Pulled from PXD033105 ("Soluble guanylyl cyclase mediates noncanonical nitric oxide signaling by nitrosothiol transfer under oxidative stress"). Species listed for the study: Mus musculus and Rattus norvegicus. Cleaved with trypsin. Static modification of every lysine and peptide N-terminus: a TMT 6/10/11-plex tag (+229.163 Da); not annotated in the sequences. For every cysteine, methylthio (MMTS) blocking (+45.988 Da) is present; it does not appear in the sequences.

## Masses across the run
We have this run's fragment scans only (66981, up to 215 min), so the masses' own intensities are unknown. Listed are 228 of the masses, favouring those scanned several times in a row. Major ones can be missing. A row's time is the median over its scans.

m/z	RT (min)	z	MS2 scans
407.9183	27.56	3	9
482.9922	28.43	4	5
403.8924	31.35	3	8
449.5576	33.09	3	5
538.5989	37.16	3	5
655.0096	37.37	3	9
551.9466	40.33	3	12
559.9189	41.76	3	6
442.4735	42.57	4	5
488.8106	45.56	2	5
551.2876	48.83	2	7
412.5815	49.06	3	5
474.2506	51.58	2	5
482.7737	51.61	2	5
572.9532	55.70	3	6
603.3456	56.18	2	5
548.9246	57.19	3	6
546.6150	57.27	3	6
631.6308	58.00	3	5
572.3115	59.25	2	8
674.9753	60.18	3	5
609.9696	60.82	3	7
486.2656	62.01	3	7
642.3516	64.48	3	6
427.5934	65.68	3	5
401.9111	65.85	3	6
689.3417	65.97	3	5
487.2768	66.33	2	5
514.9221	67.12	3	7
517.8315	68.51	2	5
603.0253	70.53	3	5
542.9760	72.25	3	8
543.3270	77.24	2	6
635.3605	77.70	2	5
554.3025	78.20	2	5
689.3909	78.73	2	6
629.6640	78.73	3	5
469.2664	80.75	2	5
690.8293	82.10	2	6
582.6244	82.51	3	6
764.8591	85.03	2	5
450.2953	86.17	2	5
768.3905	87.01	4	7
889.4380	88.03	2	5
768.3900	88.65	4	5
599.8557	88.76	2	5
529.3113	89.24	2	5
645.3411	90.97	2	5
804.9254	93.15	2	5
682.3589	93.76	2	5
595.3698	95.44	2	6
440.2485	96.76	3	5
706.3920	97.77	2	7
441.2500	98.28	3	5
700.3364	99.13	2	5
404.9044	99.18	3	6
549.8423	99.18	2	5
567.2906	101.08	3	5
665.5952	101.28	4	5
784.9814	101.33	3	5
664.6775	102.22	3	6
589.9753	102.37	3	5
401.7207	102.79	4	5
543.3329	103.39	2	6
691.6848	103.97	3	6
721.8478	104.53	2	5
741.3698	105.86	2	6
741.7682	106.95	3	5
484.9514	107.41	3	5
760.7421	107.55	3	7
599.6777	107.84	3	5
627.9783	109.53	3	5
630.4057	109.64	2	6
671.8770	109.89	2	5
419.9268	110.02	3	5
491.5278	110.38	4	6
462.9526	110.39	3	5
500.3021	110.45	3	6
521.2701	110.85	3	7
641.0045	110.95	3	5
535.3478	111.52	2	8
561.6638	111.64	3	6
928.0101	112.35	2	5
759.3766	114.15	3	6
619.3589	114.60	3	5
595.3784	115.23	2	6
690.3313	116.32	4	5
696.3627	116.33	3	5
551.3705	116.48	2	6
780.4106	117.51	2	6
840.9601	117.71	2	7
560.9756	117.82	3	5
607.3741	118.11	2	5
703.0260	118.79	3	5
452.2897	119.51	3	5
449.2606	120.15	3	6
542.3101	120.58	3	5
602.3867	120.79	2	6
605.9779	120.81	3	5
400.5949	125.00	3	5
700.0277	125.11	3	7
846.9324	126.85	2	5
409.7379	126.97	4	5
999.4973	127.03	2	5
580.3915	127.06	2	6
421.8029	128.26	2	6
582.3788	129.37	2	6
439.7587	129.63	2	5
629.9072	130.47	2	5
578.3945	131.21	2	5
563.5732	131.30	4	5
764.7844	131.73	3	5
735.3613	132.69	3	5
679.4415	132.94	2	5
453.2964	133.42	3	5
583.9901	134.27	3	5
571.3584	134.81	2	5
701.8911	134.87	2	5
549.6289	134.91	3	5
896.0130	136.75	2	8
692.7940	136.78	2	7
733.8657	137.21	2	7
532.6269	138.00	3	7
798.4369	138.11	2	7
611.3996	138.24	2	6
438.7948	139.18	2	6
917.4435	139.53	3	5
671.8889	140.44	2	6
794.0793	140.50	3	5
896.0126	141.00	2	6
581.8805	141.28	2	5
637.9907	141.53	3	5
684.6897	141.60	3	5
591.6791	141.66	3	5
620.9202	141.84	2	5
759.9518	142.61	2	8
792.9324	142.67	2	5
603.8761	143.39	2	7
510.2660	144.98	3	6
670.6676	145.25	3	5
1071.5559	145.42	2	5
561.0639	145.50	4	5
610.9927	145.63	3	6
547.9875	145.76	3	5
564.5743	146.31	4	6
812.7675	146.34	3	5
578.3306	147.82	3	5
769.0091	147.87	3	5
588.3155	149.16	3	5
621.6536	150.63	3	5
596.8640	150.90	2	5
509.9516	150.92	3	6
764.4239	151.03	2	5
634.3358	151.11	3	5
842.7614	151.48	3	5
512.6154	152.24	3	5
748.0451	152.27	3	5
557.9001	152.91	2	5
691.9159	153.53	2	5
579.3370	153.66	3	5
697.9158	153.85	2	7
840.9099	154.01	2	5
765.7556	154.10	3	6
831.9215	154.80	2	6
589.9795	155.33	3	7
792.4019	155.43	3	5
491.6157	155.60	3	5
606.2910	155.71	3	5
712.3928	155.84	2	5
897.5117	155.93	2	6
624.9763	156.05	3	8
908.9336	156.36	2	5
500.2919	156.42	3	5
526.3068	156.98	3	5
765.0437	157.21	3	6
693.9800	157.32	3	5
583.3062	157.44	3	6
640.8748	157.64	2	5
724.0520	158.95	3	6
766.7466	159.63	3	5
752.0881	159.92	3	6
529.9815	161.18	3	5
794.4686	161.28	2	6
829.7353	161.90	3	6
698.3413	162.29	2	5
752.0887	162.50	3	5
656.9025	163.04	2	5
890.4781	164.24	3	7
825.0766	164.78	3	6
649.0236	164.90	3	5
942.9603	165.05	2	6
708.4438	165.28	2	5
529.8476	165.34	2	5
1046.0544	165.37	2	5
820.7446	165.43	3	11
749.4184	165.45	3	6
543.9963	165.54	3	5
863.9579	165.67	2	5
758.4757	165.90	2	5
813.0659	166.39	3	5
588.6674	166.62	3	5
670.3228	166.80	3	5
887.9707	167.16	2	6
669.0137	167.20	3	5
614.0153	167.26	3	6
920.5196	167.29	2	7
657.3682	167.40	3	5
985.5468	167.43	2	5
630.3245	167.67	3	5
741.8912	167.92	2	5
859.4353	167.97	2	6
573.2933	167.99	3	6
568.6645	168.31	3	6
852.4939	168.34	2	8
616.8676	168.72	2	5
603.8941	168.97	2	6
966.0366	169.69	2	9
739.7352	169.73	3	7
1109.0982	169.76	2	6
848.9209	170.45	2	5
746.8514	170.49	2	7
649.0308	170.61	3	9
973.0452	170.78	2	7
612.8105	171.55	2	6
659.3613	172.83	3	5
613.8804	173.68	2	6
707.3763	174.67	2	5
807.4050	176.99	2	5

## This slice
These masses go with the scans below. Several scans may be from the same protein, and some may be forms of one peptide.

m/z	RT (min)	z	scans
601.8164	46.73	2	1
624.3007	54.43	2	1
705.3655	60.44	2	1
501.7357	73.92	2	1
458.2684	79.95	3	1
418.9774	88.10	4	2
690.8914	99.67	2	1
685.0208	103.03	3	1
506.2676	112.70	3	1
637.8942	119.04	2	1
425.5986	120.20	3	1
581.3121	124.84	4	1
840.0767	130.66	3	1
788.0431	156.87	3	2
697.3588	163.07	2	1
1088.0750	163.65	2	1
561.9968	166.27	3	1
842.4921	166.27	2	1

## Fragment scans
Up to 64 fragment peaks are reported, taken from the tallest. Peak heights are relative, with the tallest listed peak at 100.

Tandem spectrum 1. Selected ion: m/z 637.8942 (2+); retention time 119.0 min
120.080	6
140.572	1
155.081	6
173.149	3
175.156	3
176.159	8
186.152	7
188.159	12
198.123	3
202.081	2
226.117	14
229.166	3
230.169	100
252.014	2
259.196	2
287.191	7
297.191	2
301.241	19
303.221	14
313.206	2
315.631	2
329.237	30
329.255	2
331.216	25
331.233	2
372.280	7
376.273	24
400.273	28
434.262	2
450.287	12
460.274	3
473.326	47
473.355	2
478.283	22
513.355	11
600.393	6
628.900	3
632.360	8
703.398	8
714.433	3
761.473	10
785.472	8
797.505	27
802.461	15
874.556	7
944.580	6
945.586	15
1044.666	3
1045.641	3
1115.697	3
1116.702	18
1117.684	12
Putative IDs:
1. TFPGAVPK (almost certain)
Source protein: Lysosome-associated membrane glycoprotein 2 (Lamp2, P17046, Rattus norvegicus)
Fragment ions: intact tag at 230.169, y2 at 473.326, y6 at 797.505, b1 at 331.216, y1 at 376.273, b2 at 478.283, b6 at 802.461, a1 at 303.221, internal PGA at 226.117, a2 at 450.287, b5 at 703.398, b4 at 632.360, Imm-F at 120.080, b2-H2O at 460.274

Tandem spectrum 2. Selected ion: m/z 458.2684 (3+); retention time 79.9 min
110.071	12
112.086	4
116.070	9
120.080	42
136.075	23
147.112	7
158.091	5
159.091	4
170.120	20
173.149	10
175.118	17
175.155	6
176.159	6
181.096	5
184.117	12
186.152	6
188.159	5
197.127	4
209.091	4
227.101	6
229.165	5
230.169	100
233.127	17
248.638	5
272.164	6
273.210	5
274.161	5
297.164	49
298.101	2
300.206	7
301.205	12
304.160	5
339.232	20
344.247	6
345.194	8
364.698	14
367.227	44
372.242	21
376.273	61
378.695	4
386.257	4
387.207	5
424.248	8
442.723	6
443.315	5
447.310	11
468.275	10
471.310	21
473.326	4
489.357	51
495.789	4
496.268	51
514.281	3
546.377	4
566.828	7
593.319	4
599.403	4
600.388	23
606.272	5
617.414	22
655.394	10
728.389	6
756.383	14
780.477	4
Putative IDs:
1. EHM[Oxidation]IQLK (about even)
2. HEM[Oxidation]IQLK (less likely)
Source protein: Mannosidase, endo-alpha-like (Maneal, F1M1G2, Rattus norvegicus), if the peptide is right
Fragment ions under the best match: intact tag at 230.169, y1 at 376.273, y2 at 489.357, b2 at 496.268, y3-NH3 at 600.388, y3 at 617.414, b4 at 756.383, Imm-H at 110.071, a2 at 468.275, a4 at 728.389, b5^2 at 442.723, b2^2 at 248.638, b4^2 at 378.695, y3-H2O at 599.403

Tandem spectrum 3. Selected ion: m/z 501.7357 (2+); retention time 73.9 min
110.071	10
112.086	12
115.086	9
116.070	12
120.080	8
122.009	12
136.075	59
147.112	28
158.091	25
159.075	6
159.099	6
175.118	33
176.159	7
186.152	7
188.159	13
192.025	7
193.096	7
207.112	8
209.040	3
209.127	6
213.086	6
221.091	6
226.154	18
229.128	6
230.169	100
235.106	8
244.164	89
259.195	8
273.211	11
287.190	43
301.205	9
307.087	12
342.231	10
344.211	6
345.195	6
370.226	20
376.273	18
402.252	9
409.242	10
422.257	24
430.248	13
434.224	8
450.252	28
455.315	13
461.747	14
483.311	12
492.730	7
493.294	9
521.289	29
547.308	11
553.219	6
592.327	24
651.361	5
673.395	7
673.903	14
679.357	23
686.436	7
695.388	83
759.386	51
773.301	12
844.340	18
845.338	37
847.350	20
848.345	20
Putative IDs:
1. GYAASCR (almost certain)
Source protein: Transcription factor MafG (Mafg, Q76MX4, Rattus norvegicus) (or a close relative)
Fragment ions: intact tag at 230.169, Imm-Y at 136.075, b1 at 287.190, y1 at 175.118, b3 at 521.289, b2 at 450.252, y1-NH3 at 158.091, b4 at 592.327, a2 at 422.257, b5 at 679.357, Imm-R-NH3 at 112.086, y2-NH3 at 307.087, a3 at 493.294, a1 at 259.195, precursor-H2O^2 at 492.730, y5 at 553.219, a5 at 651.361

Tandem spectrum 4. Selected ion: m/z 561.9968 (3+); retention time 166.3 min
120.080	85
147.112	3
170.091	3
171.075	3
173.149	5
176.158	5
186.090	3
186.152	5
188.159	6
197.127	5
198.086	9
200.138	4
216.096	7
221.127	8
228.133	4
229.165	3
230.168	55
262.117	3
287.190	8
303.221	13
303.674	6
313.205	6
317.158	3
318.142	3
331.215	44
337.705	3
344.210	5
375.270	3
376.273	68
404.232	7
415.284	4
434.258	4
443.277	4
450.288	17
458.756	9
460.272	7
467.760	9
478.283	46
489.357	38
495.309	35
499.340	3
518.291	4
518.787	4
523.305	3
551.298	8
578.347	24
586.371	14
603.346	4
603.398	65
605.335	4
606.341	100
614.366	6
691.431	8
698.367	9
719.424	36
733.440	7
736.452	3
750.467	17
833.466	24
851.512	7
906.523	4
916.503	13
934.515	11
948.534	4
Putative IDs:
1. TFQINTFNLK (almost certain)
Source protein: Lysosome-associated membrane glycoprotein 2 (Lamp2, P17046, Rattus norvegicus)
Fragment ions: b3 at 606.341, Imm-F at 120.080, y1 at 376.273, y3 at 603.398, intact tag at 230.168, b2 at 478.283, b1 at 331.215, y2 at 489.357, b4 at 719.424, b5 at 833.466, a3 at 578.347, y4 at 750.467, a2 at 450.288, y3-NH3 at 586.371, a1 at 303.221, b6-H2O at 916.503, b6 at 934.515, internal NT-H2O at 198.086, a4 at 691.431, internal NT at 216.096, y5 at 851.512, b2-H2O at 460.272, y4-NH3 at 733.440, a6 at 906.523, internal IN at 228.133, y6-NH3 at 948.534, internal IN-CO at 200.138, internal FN at 262.117

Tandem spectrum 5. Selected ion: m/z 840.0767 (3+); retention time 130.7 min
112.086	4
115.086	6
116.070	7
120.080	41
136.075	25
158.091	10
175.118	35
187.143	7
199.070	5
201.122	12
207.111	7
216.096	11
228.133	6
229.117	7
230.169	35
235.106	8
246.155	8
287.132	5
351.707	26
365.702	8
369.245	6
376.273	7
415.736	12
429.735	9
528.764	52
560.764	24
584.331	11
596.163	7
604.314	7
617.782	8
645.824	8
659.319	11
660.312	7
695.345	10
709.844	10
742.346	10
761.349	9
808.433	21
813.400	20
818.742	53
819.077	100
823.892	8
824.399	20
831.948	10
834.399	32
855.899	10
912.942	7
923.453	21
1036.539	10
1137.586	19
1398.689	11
Putative IDs:
1. RSQEQM[Oxidation]DNFTLDINTAYAR (almost certain)
Source protein: MICOS complex subunit Mic60 (Immt, Q3KR86, Rattus norvegicus)
Fragment ions: precursor-CH4SO^3+i at 819.077, precursor-CH4SO^3 at 818.742, Imm-F at 120.080, intact tag at 230.169, y1 at 175.118, precursor-NH3^3 at 834.399, Imm-Y at 136.075, b7^2 at 560.764, y7 at 808.433, y8 at 923.453, y10 at 1137.586, b3-NH3 at 584.331, y12 at 1398.689, y1-NH3 at 158.091, b12^2 at 855.899, y9 at 1036.539, y6 at 695.345, b5^2 at 429.735, b8^2 at 617.782, b4^2 at 365.702, y2 at 246.155, internal NTA at 287.132, Imm-R-NH3 at 112.086

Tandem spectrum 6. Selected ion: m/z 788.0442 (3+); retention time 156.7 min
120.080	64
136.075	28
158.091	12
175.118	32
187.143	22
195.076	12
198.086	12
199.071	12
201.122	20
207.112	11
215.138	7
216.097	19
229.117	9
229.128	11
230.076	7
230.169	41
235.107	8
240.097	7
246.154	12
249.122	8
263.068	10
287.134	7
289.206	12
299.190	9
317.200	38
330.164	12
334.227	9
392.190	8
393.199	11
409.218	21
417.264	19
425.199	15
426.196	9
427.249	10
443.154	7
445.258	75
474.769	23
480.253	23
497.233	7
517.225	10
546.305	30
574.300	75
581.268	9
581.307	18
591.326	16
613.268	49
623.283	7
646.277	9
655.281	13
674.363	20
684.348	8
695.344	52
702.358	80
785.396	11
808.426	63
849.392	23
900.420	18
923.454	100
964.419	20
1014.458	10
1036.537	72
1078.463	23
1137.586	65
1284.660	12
Against scan 5, the neutral mass is about 156.10 Da lighter. Shared peaks include that scan's y1, y2, y6, y7, y8, y9 and y10.
Putative IDs:
1. SQEQM[Oxidation]DNFTLDINTAYAR (almost certain)
Source protein: MICOS complex subunit Mic60 (Immt, Q3KR86, Rattus norvegicus)
Fragment ions: y8 at 923.454, b4 at 702.358, b3 at 574.300, b2 at 445.258, y9 at 1036.537, y10 at 1137.586, Imm-F at 120.080, y7 at 808.426, y6 at 695.344, intact tag at 230.169, b1 at 317.200, y1 at 175.118, a3 at 546.305, Imm-Y at 136.075, b5 at 849.392, b7 at 1078.463, y4 at 480.253, internal TL-CO at 187.143, y3 at 409.218, b6 at 964.419, a4 at 674.363, internal LD-CO at 201.122, internal NT at 216.097, a2 at 417.264, y5 at 581.307, b6-CH4SO at 900.420, internal NT-H2O at 198.086, y1-NH3 at 158.091, a1 at 289.206, y2 at 246.154, internal TLD at 330.164, y11 at 1284.660, b5-CH4SO at 785.396, internal AY-CO at 207.112, y2-NH3 at 229.128, internal M[Oxidation]D at 263.068, y17-H2O^2 at 1014.458, b2-H2O at 427.249, internal LD at 229.117, y3-NH3 at 392.190, internal AY at 235.107, b4-H2O at 684.348, internal FT at 249.122, internal TL at 215.138, internal NTA at 287.134, internal DN at 230.076

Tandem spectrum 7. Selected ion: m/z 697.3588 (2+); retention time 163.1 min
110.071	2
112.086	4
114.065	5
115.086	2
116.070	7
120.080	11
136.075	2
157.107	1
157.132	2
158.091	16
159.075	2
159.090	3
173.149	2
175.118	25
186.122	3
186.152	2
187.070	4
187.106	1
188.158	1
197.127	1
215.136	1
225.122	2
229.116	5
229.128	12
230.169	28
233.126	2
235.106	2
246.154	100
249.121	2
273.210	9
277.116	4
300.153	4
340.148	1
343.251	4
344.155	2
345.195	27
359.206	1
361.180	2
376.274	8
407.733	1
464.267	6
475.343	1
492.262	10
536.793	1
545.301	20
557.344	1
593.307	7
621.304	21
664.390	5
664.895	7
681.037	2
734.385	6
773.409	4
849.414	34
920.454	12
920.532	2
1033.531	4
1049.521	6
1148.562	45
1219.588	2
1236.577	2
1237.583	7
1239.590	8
Putative IDs:
1. DEFDIVGDVR (more likely than not)
2. DEFIDVGDVR (less likely)
Source protein: Alanine--glyoxylate aminotransferase 2, mitochondrial (Agxt2, Q3UEG6, Mus musculus), if the peptide is right
Fragment ions under the best match: b5 at 849.414, intact tag at 230.169, b1 at 345.195, y1 at 175.118, b3 at 621.304, y5 at 545.301, y1-NH3 at 158.091, Imm-F at 120.080, a3 at 593.307, y9 at 1049.521, Imm-R-NH3 at 112.086, y7 at 773.409, b9 at 1219.588, y1-H2O at 157.107

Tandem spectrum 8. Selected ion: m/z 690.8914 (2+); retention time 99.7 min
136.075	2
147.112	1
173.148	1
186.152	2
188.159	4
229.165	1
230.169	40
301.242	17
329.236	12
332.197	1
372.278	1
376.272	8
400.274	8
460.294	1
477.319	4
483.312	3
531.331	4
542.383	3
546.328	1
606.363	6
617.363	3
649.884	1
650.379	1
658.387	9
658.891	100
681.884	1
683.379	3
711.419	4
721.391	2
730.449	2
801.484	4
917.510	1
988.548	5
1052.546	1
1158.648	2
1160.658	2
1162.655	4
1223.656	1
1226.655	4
Putative IDs:
1. VAM[Oxidation]IDETK (almost certain)
Source protein: MICOS complex subunit Mic60 (Immt, Q3KR86, Rattus norvegicus)
Fragment ions: precursor-CH4SO^2 at 658.891, intact tag at 230.169, a1 at 301.242, b1 at 329.236, y1 at 376.272, b2 at 400.274, y3 at 606.363, y7-CH4SO at 988.548, b5-CH4SO at 711.419, y2 at 477.319, b3-CH4SO at 483.312, y4 at 721.391, y6-CH4SO at 917.510, y7 at 1052.546, y2-NH3 at 460.294, precursor-H2O^2 at 681.884, a2 at 372.278

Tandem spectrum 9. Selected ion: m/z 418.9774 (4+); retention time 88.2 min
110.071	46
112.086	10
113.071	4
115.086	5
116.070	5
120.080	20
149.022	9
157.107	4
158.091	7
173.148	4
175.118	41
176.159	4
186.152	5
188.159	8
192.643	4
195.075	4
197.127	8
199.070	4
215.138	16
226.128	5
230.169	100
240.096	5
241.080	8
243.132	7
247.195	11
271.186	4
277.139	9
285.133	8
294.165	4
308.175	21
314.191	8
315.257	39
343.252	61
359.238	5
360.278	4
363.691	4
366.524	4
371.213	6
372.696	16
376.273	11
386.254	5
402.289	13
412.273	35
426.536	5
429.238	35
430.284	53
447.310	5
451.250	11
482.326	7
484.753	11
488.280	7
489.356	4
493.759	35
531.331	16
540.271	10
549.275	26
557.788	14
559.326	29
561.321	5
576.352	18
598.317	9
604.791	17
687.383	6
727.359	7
Putative IDs:
1. LSEQELEFHRR (almost certain)
Source protein: MICOS complex subunit Mic60 (Immt, Q3KR86, Rattus norvegicus)
Fragment ions: intact tag at 230.169, b1 at 343.252, b2 at 430.284, Imm-H at 110.071, y1 at 175.118, a1 at 315.257, y6^2 at 429.238, y7^2 at 493.759, b2-H2O at 412.273, b3 at 559.326, y8-NH3^2 at 549.275, y4^2 at 308.175, Imm-F at 120.080, a3 at 531.331, internal EL-CO at 215.138, y5^2 at 372.696, y8^2 at 557.788, a2 at 402.289, y7-H2O^2 at 484.753, y3-NH3 at 451.250, Imm-R-NH3 at 112.086, y4-NH3 at 598.317, internal FH at 285.133, y2-NH3 at 314.191, y1-NH3 at 158.091, internal EL at 243.132, y5-NH3 at 727.359, b4 at 687.383, y3-NH3^2 at 226.128, internal HR at 294.165, y5-H2O^2 at 363.691, y1-H2O at 157.107

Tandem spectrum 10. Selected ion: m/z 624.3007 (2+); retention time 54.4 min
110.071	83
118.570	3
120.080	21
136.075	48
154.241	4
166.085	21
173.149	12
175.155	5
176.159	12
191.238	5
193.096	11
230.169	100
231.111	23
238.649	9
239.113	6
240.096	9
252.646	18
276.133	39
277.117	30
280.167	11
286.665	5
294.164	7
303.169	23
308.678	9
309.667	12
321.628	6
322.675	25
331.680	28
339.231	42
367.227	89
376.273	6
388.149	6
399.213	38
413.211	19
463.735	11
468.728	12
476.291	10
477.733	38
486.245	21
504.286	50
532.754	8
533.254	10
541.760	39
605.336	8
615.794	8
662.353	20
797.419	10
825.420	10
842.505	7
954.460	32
Putative IDs:
1. HHTGYEQF (almost certain)
Source protein: Lysosome-associated membrane glycoprotein 2 (Lamp2, P17046, Rattus norvegicus)
Fragment ions: intact tag at 230.169, b1 at 367.227, Imm-H at 110.071, b2 at 504.286, Imm-Y at 136.075, a1 at 339.231, b7^2 at 541.760, y2-H2O at 276.133, b6^2 at 477.733, b6 at 954.460, y2-NH3 at 277.117, b4^2 at 331.680, b4-H2O^2 at 322.675, y1 at 166.085, Imm-F at 120.080, b4 at 662.353, b5^2 at 413.211, b6-H2O^2 at 468.728, a5 at 797.419, b7-NH3^2 at 533.254, b5 at 825.420, a2 at 476.291, b7-H2O^2 at 532.754, b3 at 605.336, internal HT at 239.113

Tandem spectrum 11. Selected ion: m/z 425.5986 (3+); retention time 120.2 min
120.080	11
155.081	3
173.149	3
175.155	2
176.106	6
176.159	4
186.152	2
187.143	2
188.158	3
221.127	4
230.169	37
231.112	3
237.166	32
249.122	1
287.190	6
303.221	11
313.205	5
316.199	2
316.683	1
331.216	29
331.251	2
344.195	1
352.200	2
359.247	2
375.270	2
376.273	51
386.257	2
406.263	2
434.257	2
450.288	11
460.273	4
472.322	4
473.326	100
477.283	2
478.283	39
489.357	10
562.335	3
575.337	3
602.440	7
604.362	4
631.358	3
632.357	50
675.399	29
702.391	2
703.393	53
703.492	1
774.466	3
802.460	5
Same neutral mass as scan 1, at another charge. Recurring here: that scan's b1, b2, b4, b5, b6, y1 and y2.
Putative IDs:
1. TFPGAVPK (almost certain)
Source protein: Lysosome-associated membrane glycoprotein 2 (Lamp2, P17046, Rattus norvegicus)
Fragment ions: y2 at 473.326, b5 at 703.393, y1 at 376.273, b4 at 632.357, b2 at 478.283, intact tag at 230.169, y2^2 at 237.166, a5 at 675.399, b1 at 331.216, a1 at 303.221, a2 at 450.288, Imm-F at 120.080, b6 at 802.460, a4 at 604.362, b2-H2O at 460.273, internal PG at 155.081, a6 at 774.466, b3 at 575.337, y1-NH3 at 359.247

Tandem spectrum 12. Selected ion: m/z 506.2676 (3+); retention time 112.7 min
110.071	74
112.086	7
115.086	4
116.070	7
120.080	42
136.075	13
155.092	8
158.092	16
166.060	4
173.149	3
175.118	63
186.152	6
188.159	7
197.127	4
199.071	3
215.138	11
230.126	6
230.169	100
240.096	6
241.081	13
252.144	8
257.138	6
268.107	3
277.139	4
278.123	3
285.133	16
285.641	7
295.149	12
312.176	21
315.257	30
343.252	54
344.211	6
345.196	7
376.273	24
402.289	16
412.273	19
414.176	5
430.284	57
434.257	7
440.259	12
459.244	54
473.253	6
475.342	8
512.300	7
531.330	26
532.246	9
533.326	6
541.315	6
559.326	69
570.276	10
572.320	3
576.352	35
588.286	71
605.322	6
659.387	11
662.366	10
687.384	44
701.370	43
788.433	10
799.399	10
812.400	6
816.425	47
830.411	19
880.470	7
Relative to scan 9, this peptide measures about 156.10 Da lighter. The peaks in common include scan 9's b1, b2, b3, b4 and y1. Shifted by that mass, divided by the ion's charge: that scan's y4^2 to 230.126 (y3^2 here).
Putative IDs:
1. LSEQELEFHR (almost certain)
Source protein: MICOS complex subunit Mic60 (Immt, Q3KR86, Rattus norvegicus)
Fragment ions: intact tag at 230.169, Imm-H at 110.071, y4 at 588.286, b3 at 559.326, y1 at 175.118, b2 at 430.284, b1 at 343.252, y3 at 459.244, b5 at 816.425, b4 at 687.384, y5 at 701.370, Imm-F at 120.080, a1 at 315.257, a3 at 531.330, y2 at 312.176, b2-H2O at 412.273, y6 at 830.411, a2 at 402.289, y1-NH3 at 158.092, internal FH at 285.133, y2-NH3 at 295.149, a4 at 659.387, b5-NH3 at 799.399, a5 at 788.433, y4-H2O at 570.276, y4-H2O^2 at 285.641, Imm-R-NH3 at 112.086, internal FH-CO at 257.138, b3-H2O at 541.315, y6-H2O at 812.400, y3^2 at 230.126, internal EFH at 414.176

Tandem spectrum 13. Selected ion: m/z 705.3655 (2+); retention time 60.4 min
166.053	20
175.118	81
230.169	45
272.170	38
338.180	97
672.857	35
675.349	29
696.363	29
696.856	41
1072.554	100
Putative IDs: unidentified

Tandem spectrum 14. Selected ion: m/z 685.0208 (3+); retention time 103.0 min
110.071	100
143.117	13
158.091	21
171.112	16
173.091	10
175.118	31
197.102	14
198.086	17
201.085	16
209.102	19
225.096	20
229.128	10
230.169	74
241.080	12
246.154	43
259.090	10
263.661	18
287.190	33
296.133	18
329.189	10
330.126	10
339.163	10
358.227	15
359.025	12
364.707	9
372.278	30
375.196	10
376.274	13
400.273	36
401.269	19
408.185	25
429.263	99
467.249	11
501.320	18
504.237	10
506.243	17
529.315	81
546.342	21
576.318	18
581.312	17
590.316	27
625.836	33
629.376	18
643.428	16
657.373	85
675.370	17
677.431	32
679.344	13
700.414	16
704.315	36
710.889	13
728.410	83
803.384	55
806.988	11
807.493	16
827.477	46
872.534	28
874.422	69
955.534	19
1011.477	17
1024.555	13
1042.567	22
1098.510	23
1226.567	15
Putative IDs:
1. GIEQAVQSHAVAEEEAR (almost certain)
Source protein: MICOS complex subunit Mic60 (Immt, Q3KR86, Rattus norvegicus)
Fragment ions: Imm-H at 110.071, b4 at 657.373, b5 at 728.410, b3 at 529.315, intact tag at 230.169, y8 at 874.422, y7 at 803.384, b6 at 827.477, y2 at 246.154, b2 at 400.273, y6 at 704.315, b10^2 at 625.836, b1 at 287.190, y1 at 175.118, a2 at 372.278, b9^2 at 590.316, y10 at 1098.510, b8 at 1042.567, y1-NH3 at 158.091, internal SH at 225.096, b7 at 955.534, internal HA at 209.102, internal SHA at 296.133, a3 at 501.320, a4 at 629.376, b11^2 at 675.370, b9-H2O^2 at 581.312, y9^2 at 506.243, y9 at 1011.477, internal AV at 171.112, a5 at 700.414, internal AE at 201.085, y11 at 1226.567, internal SH-CO at 197.102, b12^2 at 710.889, precursor-NH3^3 at 679.344, internal AV-CO at 143.117, b8-H2O at 1024.555, internal EE-H2O at 241.080, internal EE at 259.090, y3 at 375.196, y4 at 504.237, internal AE-CO at 173.091, internal AEE at 330.126, y2-NH3 at 229.128

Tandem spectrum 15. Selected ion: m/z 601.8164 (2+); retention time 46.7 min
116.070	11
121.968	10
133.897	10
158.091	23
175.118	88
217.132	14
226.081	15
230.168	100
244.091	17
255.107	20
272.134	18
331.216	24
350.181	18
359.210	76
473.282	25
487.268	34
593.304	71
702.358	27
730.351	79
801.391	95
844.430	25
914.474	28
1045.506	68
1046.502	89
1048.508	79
Putative IDs:
1. EQNEALNR (almost certain)
Source protein: FYVE and coiled-coil domain-containing protein 1 (Fyco1, Q8VDC1, Mus musculus)
Fragment ions: intact tag at 230.168, b5 at 801.391, y1 at 175.118, b4 at 730.351, b1 at 359.210, precursor-NH3^2 at 593.304, b2 at 487.268, b6 at 914.474, a4 at 702.358, y7 at 844.430, y4 at 473.282, a1 at 331.216, y1-NH3 at 158.091, y2-NH3 at 272.134, internal NE at 244.091, internal NE-H2O at 226.081

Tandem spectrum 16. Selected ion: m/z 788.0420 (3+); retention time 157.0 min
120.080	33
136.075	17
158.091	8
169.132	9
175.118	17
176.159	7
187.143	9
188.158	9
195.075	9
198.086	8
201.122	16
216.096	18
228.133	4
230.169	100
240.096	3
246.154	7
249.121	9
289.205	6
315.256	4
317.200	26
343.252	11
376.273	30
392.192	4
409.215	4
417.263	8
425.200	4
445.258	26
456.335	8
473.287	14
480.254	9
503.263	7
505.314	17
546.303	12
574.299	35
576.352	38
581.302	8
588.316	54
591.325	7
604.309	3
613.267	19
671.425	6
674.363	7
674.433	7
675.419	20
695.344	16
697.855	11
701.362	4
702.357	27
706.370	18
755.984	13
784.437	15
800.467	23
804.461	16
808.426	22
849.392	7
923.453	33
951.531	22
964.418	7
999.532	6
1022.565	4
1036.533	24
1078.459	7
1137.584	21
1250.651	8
The same precursor as scan 6 and at about the same time. The peaks in common include that scan's y3, y4, y5, y6, y7, y8, y9 and y10.
Putative IDs:
1. SQEQM[Oxidation]DNFTLDINTAYAR (almost certain)
Source protein: MICOS complex subunit Mic60 (Immt, Q3KR86, Rattus norvegicus)
Fragment ions: intact tag at 230.169, b3 at 574.299, Imm-F at 120.080, y8 at 923.453, b4 at 702.357, b2 at 445.258, b1 at 317.200, y9 at 1036.533, y7 at 808.426, y10 at 1137.584, y1 at 175.118, Imm-Y at 136.075, y6 at 695.344, a3 at 546.303, y4 at 480.254, y1-NH3 at 158.091, y5 at 581.302, a2 at 417.263, a4 at 674.363, b6 at 964.418, y2 at 246.154, b7 at 1078.459, b5 at 849.392, a1 at 289.205, y3 at 409.215, y3-NH3 at 392.192

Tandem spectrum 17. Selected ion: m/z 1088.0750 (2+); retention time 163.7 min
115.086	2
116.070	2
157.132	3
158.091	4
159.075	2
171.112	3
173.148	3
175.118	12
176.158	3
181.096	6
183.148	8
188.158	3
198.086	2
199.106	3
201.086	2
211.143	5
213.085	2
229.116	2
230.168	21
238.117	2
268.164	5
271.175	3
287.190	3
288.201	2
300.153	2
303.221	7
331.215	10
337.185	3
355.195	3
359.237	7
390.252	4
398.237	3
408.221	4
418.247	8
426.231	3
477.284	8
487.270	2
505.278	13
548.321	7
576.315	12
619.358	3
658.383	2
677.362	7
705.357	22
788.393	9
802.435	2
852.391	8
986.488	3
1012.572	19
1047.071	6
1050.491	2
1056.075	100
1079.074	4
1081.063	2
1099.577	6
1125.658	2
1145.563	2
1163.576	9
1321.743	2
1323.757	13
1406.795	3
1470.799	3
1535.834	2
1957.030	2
Putative IDs:
1. TSSAEM[Oxidation]PTIPLGSAVEAIR (almost certain)
Source protein: MICOS complex subunit Mic60 (Immt, Q3KR86, Rattus norvegicus)
Fragment ions: precursor-CH4SO^2 at 1056.075, b5 at 705.357, intact tag at 230.168, y10 at 1012.572, b3 at 505.278, y13 at 1323.757, y1 at 175.118, b4 at 576.315, b1 at 331.215, b6-CH4SO at 788.393, b9 at 1163.576, b6 at 852.391, b2 at 418.247, internal IP-CO at 183.148, a3 at 477.284, a5 at 677.362, y3 at 359.237, a4 at 548.321, a1 at 303.221, internal PT-H2O at 181.096, b9-CH4SO at 1099.577, internal PLG at 268.164, internal IP at 211.143, precursor-H2O^2 at 1079.074, y1-NH3 at 158.091, a2 at 390.252, y14-CH4SO at 1406.795, internal LG at 171.112, y14 at 1470.799, internal PLGSA at 426.231, internal PLGS at 355.195, internal PT at 199.106, b8-CH4SO at 986.488, y2-NH3 at 271.175, b3-H2O at 487.270, y11 at 1125.658, internal AE at 201.086, internal AVE at 300.153, y8 at 802.435, internal VE at 229.116, internal SA at 159.075, b8 at 1050.491, y6 at 658.383, y2 at 288.201, y15-CH4SO at 1535.834, b9-H2O at 1145.563

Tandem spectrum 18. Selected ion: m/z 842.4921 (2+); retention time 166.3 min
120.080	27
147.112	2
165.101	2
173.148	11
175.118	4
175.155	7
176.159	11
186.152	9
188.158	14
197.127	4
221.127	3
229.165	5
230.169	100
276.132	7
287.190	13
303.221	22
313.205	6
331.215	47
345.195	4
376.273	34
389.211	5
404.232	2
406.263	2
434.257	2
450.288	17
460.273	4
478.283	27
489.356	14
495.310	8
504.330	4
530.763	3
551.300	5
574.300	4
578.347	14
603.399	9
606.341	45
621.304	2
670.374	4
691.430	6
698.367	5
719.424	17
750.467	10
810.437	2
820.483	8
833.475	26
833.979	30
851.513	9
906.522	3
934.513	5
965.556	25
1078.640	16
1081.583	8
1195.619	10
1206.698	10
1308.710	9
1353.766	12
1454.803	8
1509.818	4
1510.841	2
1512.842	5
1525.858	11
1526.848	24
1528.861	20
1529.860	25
Same neutral mass as scan 4, in a different charge state and at about the same time. Recurring here: scan 4's b3, b4, b6, y1, y2, y3, y4 and y5.
Putative IDs:
1. TFQINTFNLK (almost certain)
Source protein: Lysosome-associated membrane glycoprotein 2 (Lamp2, P17046, Rattus norvegicus)
Fragment ions: intact tag at 230.169, b1 at 331.215, b3 at 606.341, y1 at 376.273, precursor-NH3^2 at 833.979, Imm-F at 120.080, b2 at 478.283, y6 at 965.556, a1 at 303.221, b4 at 719.424, a2 at 450.288, y7 at 1078.640, a3 at 578.347, y2 at 489.356, y9 at 1353.766, y8 at 1206.698, b8 at 1195.619, y4 at 750.467, y3 at 603.399, y5 at 851.513, b9 at 1308.710, b7 at 1081.583, internal FQ at 276.132, a4 at 691.430, b6 at 934.513, b2-H2O at 460.273, a6 at 906.522

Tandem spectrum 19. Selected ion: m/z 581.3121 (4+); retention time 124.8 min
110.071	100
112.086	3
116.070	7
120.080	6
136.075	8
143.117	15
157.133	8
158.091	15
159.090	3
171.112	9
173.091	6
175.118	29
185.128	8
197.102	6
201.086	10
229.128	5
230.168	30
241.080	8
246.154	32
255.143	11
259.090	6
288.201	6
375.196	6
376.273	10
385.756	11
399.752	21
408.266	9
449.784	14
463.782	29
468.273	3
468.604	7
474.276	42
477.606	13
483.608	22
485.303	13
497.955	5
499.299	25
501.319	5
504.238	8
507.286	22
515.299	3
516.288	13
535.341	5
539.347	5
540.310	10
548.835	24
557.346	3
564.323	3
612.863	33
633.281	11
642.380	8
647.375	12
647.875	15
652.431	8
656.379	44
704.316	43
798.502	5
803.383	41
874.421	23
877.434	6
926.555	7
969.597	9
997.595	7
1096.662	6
Against scan 14, the neutral mass is about 269.18 Da heavier. Recurring here: scan 14's y1, y2, y3, y4, y6, y7 and y8. Shifted by that mass: that scan's b3 to 798.502 (b5 here), b4 to 926.555 (b6 here), b5 to 997.595 (b7 here), b6 to 1096.662 (b8 here).
Putative IDs:
1. LRGIEQAVQSHAVAEEEAR (almost certain)
Source protein: MICOS complex subunit Mic60 (Immt, Q3KR86, Rattus norvegicus)
Fragment ions: Imm-H at 110.071, b10^2 at 656.379, y6 at 704.316, y7 at 803.383, b9^2 at 612.863, y2 at 246.154, intact tag at 230.168, y1 at 175.118, b6^2 at 463.782, b7^2 at 499.299, b8^2 at 548.835, y8 at 874.421, b12^3 at 507.286, b11^3 at 483.608, b5^2 at 399.752, b10-H2O^2+i at 647.875, y1-NH3 at 158.091, internal GI-CO at 143.117, b10-H2O^2 at 647.375, y5 at 633.281, b13^3 at 540.310, internal AE at 201.086, internal GI at 171.112, a7 at 969.597, internal EE-H2O at 241.080, b4-NH3 at 652.431, y4 at 504.238, b6 at 926.555, b7 at 997.595, b8 at 1096.662, internal EE at 259.090, y3 at 375.196, internal AE-CO at 173.091, y2-NH3 at 229.128, b5 at 798.502, b3-NH3 at 539.347, Imm-R-NH3 at 112.086

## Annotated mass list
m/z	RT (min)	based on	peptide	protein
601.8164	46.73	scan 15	EQNEALNR	Fyco1
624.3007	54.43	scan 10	HHTGYEQF	Lamp2
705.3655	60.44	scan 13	unknown	-
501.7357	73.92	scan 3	GYAASCR	Mafg (or a close relative)
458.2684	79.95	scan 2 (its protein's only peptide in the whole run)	EHM[Oxidation]IQLK (only a guess)	Maneal, if the peptide is right (rests on one peptide)
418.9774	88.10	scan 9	LSEQELEFHRR	Immt
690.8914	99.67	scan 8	VAM[Oxidation]IDETK	Immt
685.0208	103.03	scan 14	GIEQAVQSHAVAEEEAR	Immt
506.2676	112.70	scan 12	LSEQELEFHR	Immt
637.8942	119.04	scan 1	TFPGAVPK	Lamp2
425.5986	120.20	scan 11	TFPGAVPK	Lamp2
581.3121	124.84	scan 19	LRGIEQAVQSHAVAEEEAR	Immt
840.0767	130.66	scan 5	RSQEQM[Oxidation]DNFTLDINTAYAR	Immt
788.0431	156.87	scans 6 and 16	SQEQM[Oxidation]DNFTLDINTAYAR	Immt
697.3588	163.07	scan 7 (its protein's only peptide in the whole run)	DEFDIVGDVR (uncertain)	Agxt2, if the peptide is right (rests on one peptide)
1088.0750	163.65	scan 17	TSSAEM[Oxidation]PTIPLGSAVEAIR	Immt
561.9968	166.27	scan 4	TFQINTFNLK	Lamp2
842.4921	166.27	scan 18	TFQINTFNLK	Lamp2

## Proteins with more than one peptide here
- Scans 1, 4, 10, 11 and 18: 3 peptides of Lysosome-associated membrane glycoprotein 2 (Lamp2, P17046, Rattus norvegicus). These scans cover residues 121-128, 343-352 and 404-411 of its 411 residues.
- Scans 5, 6, 8, 9, 12, 14, 16, 17 and 19: 8 peptides of MICOS complex subunit Mic60 (Immt, Q3KR86, Rattus norvegicus). These scans cover residues 469-516, 534-552 and 597-604 of its 609 residues.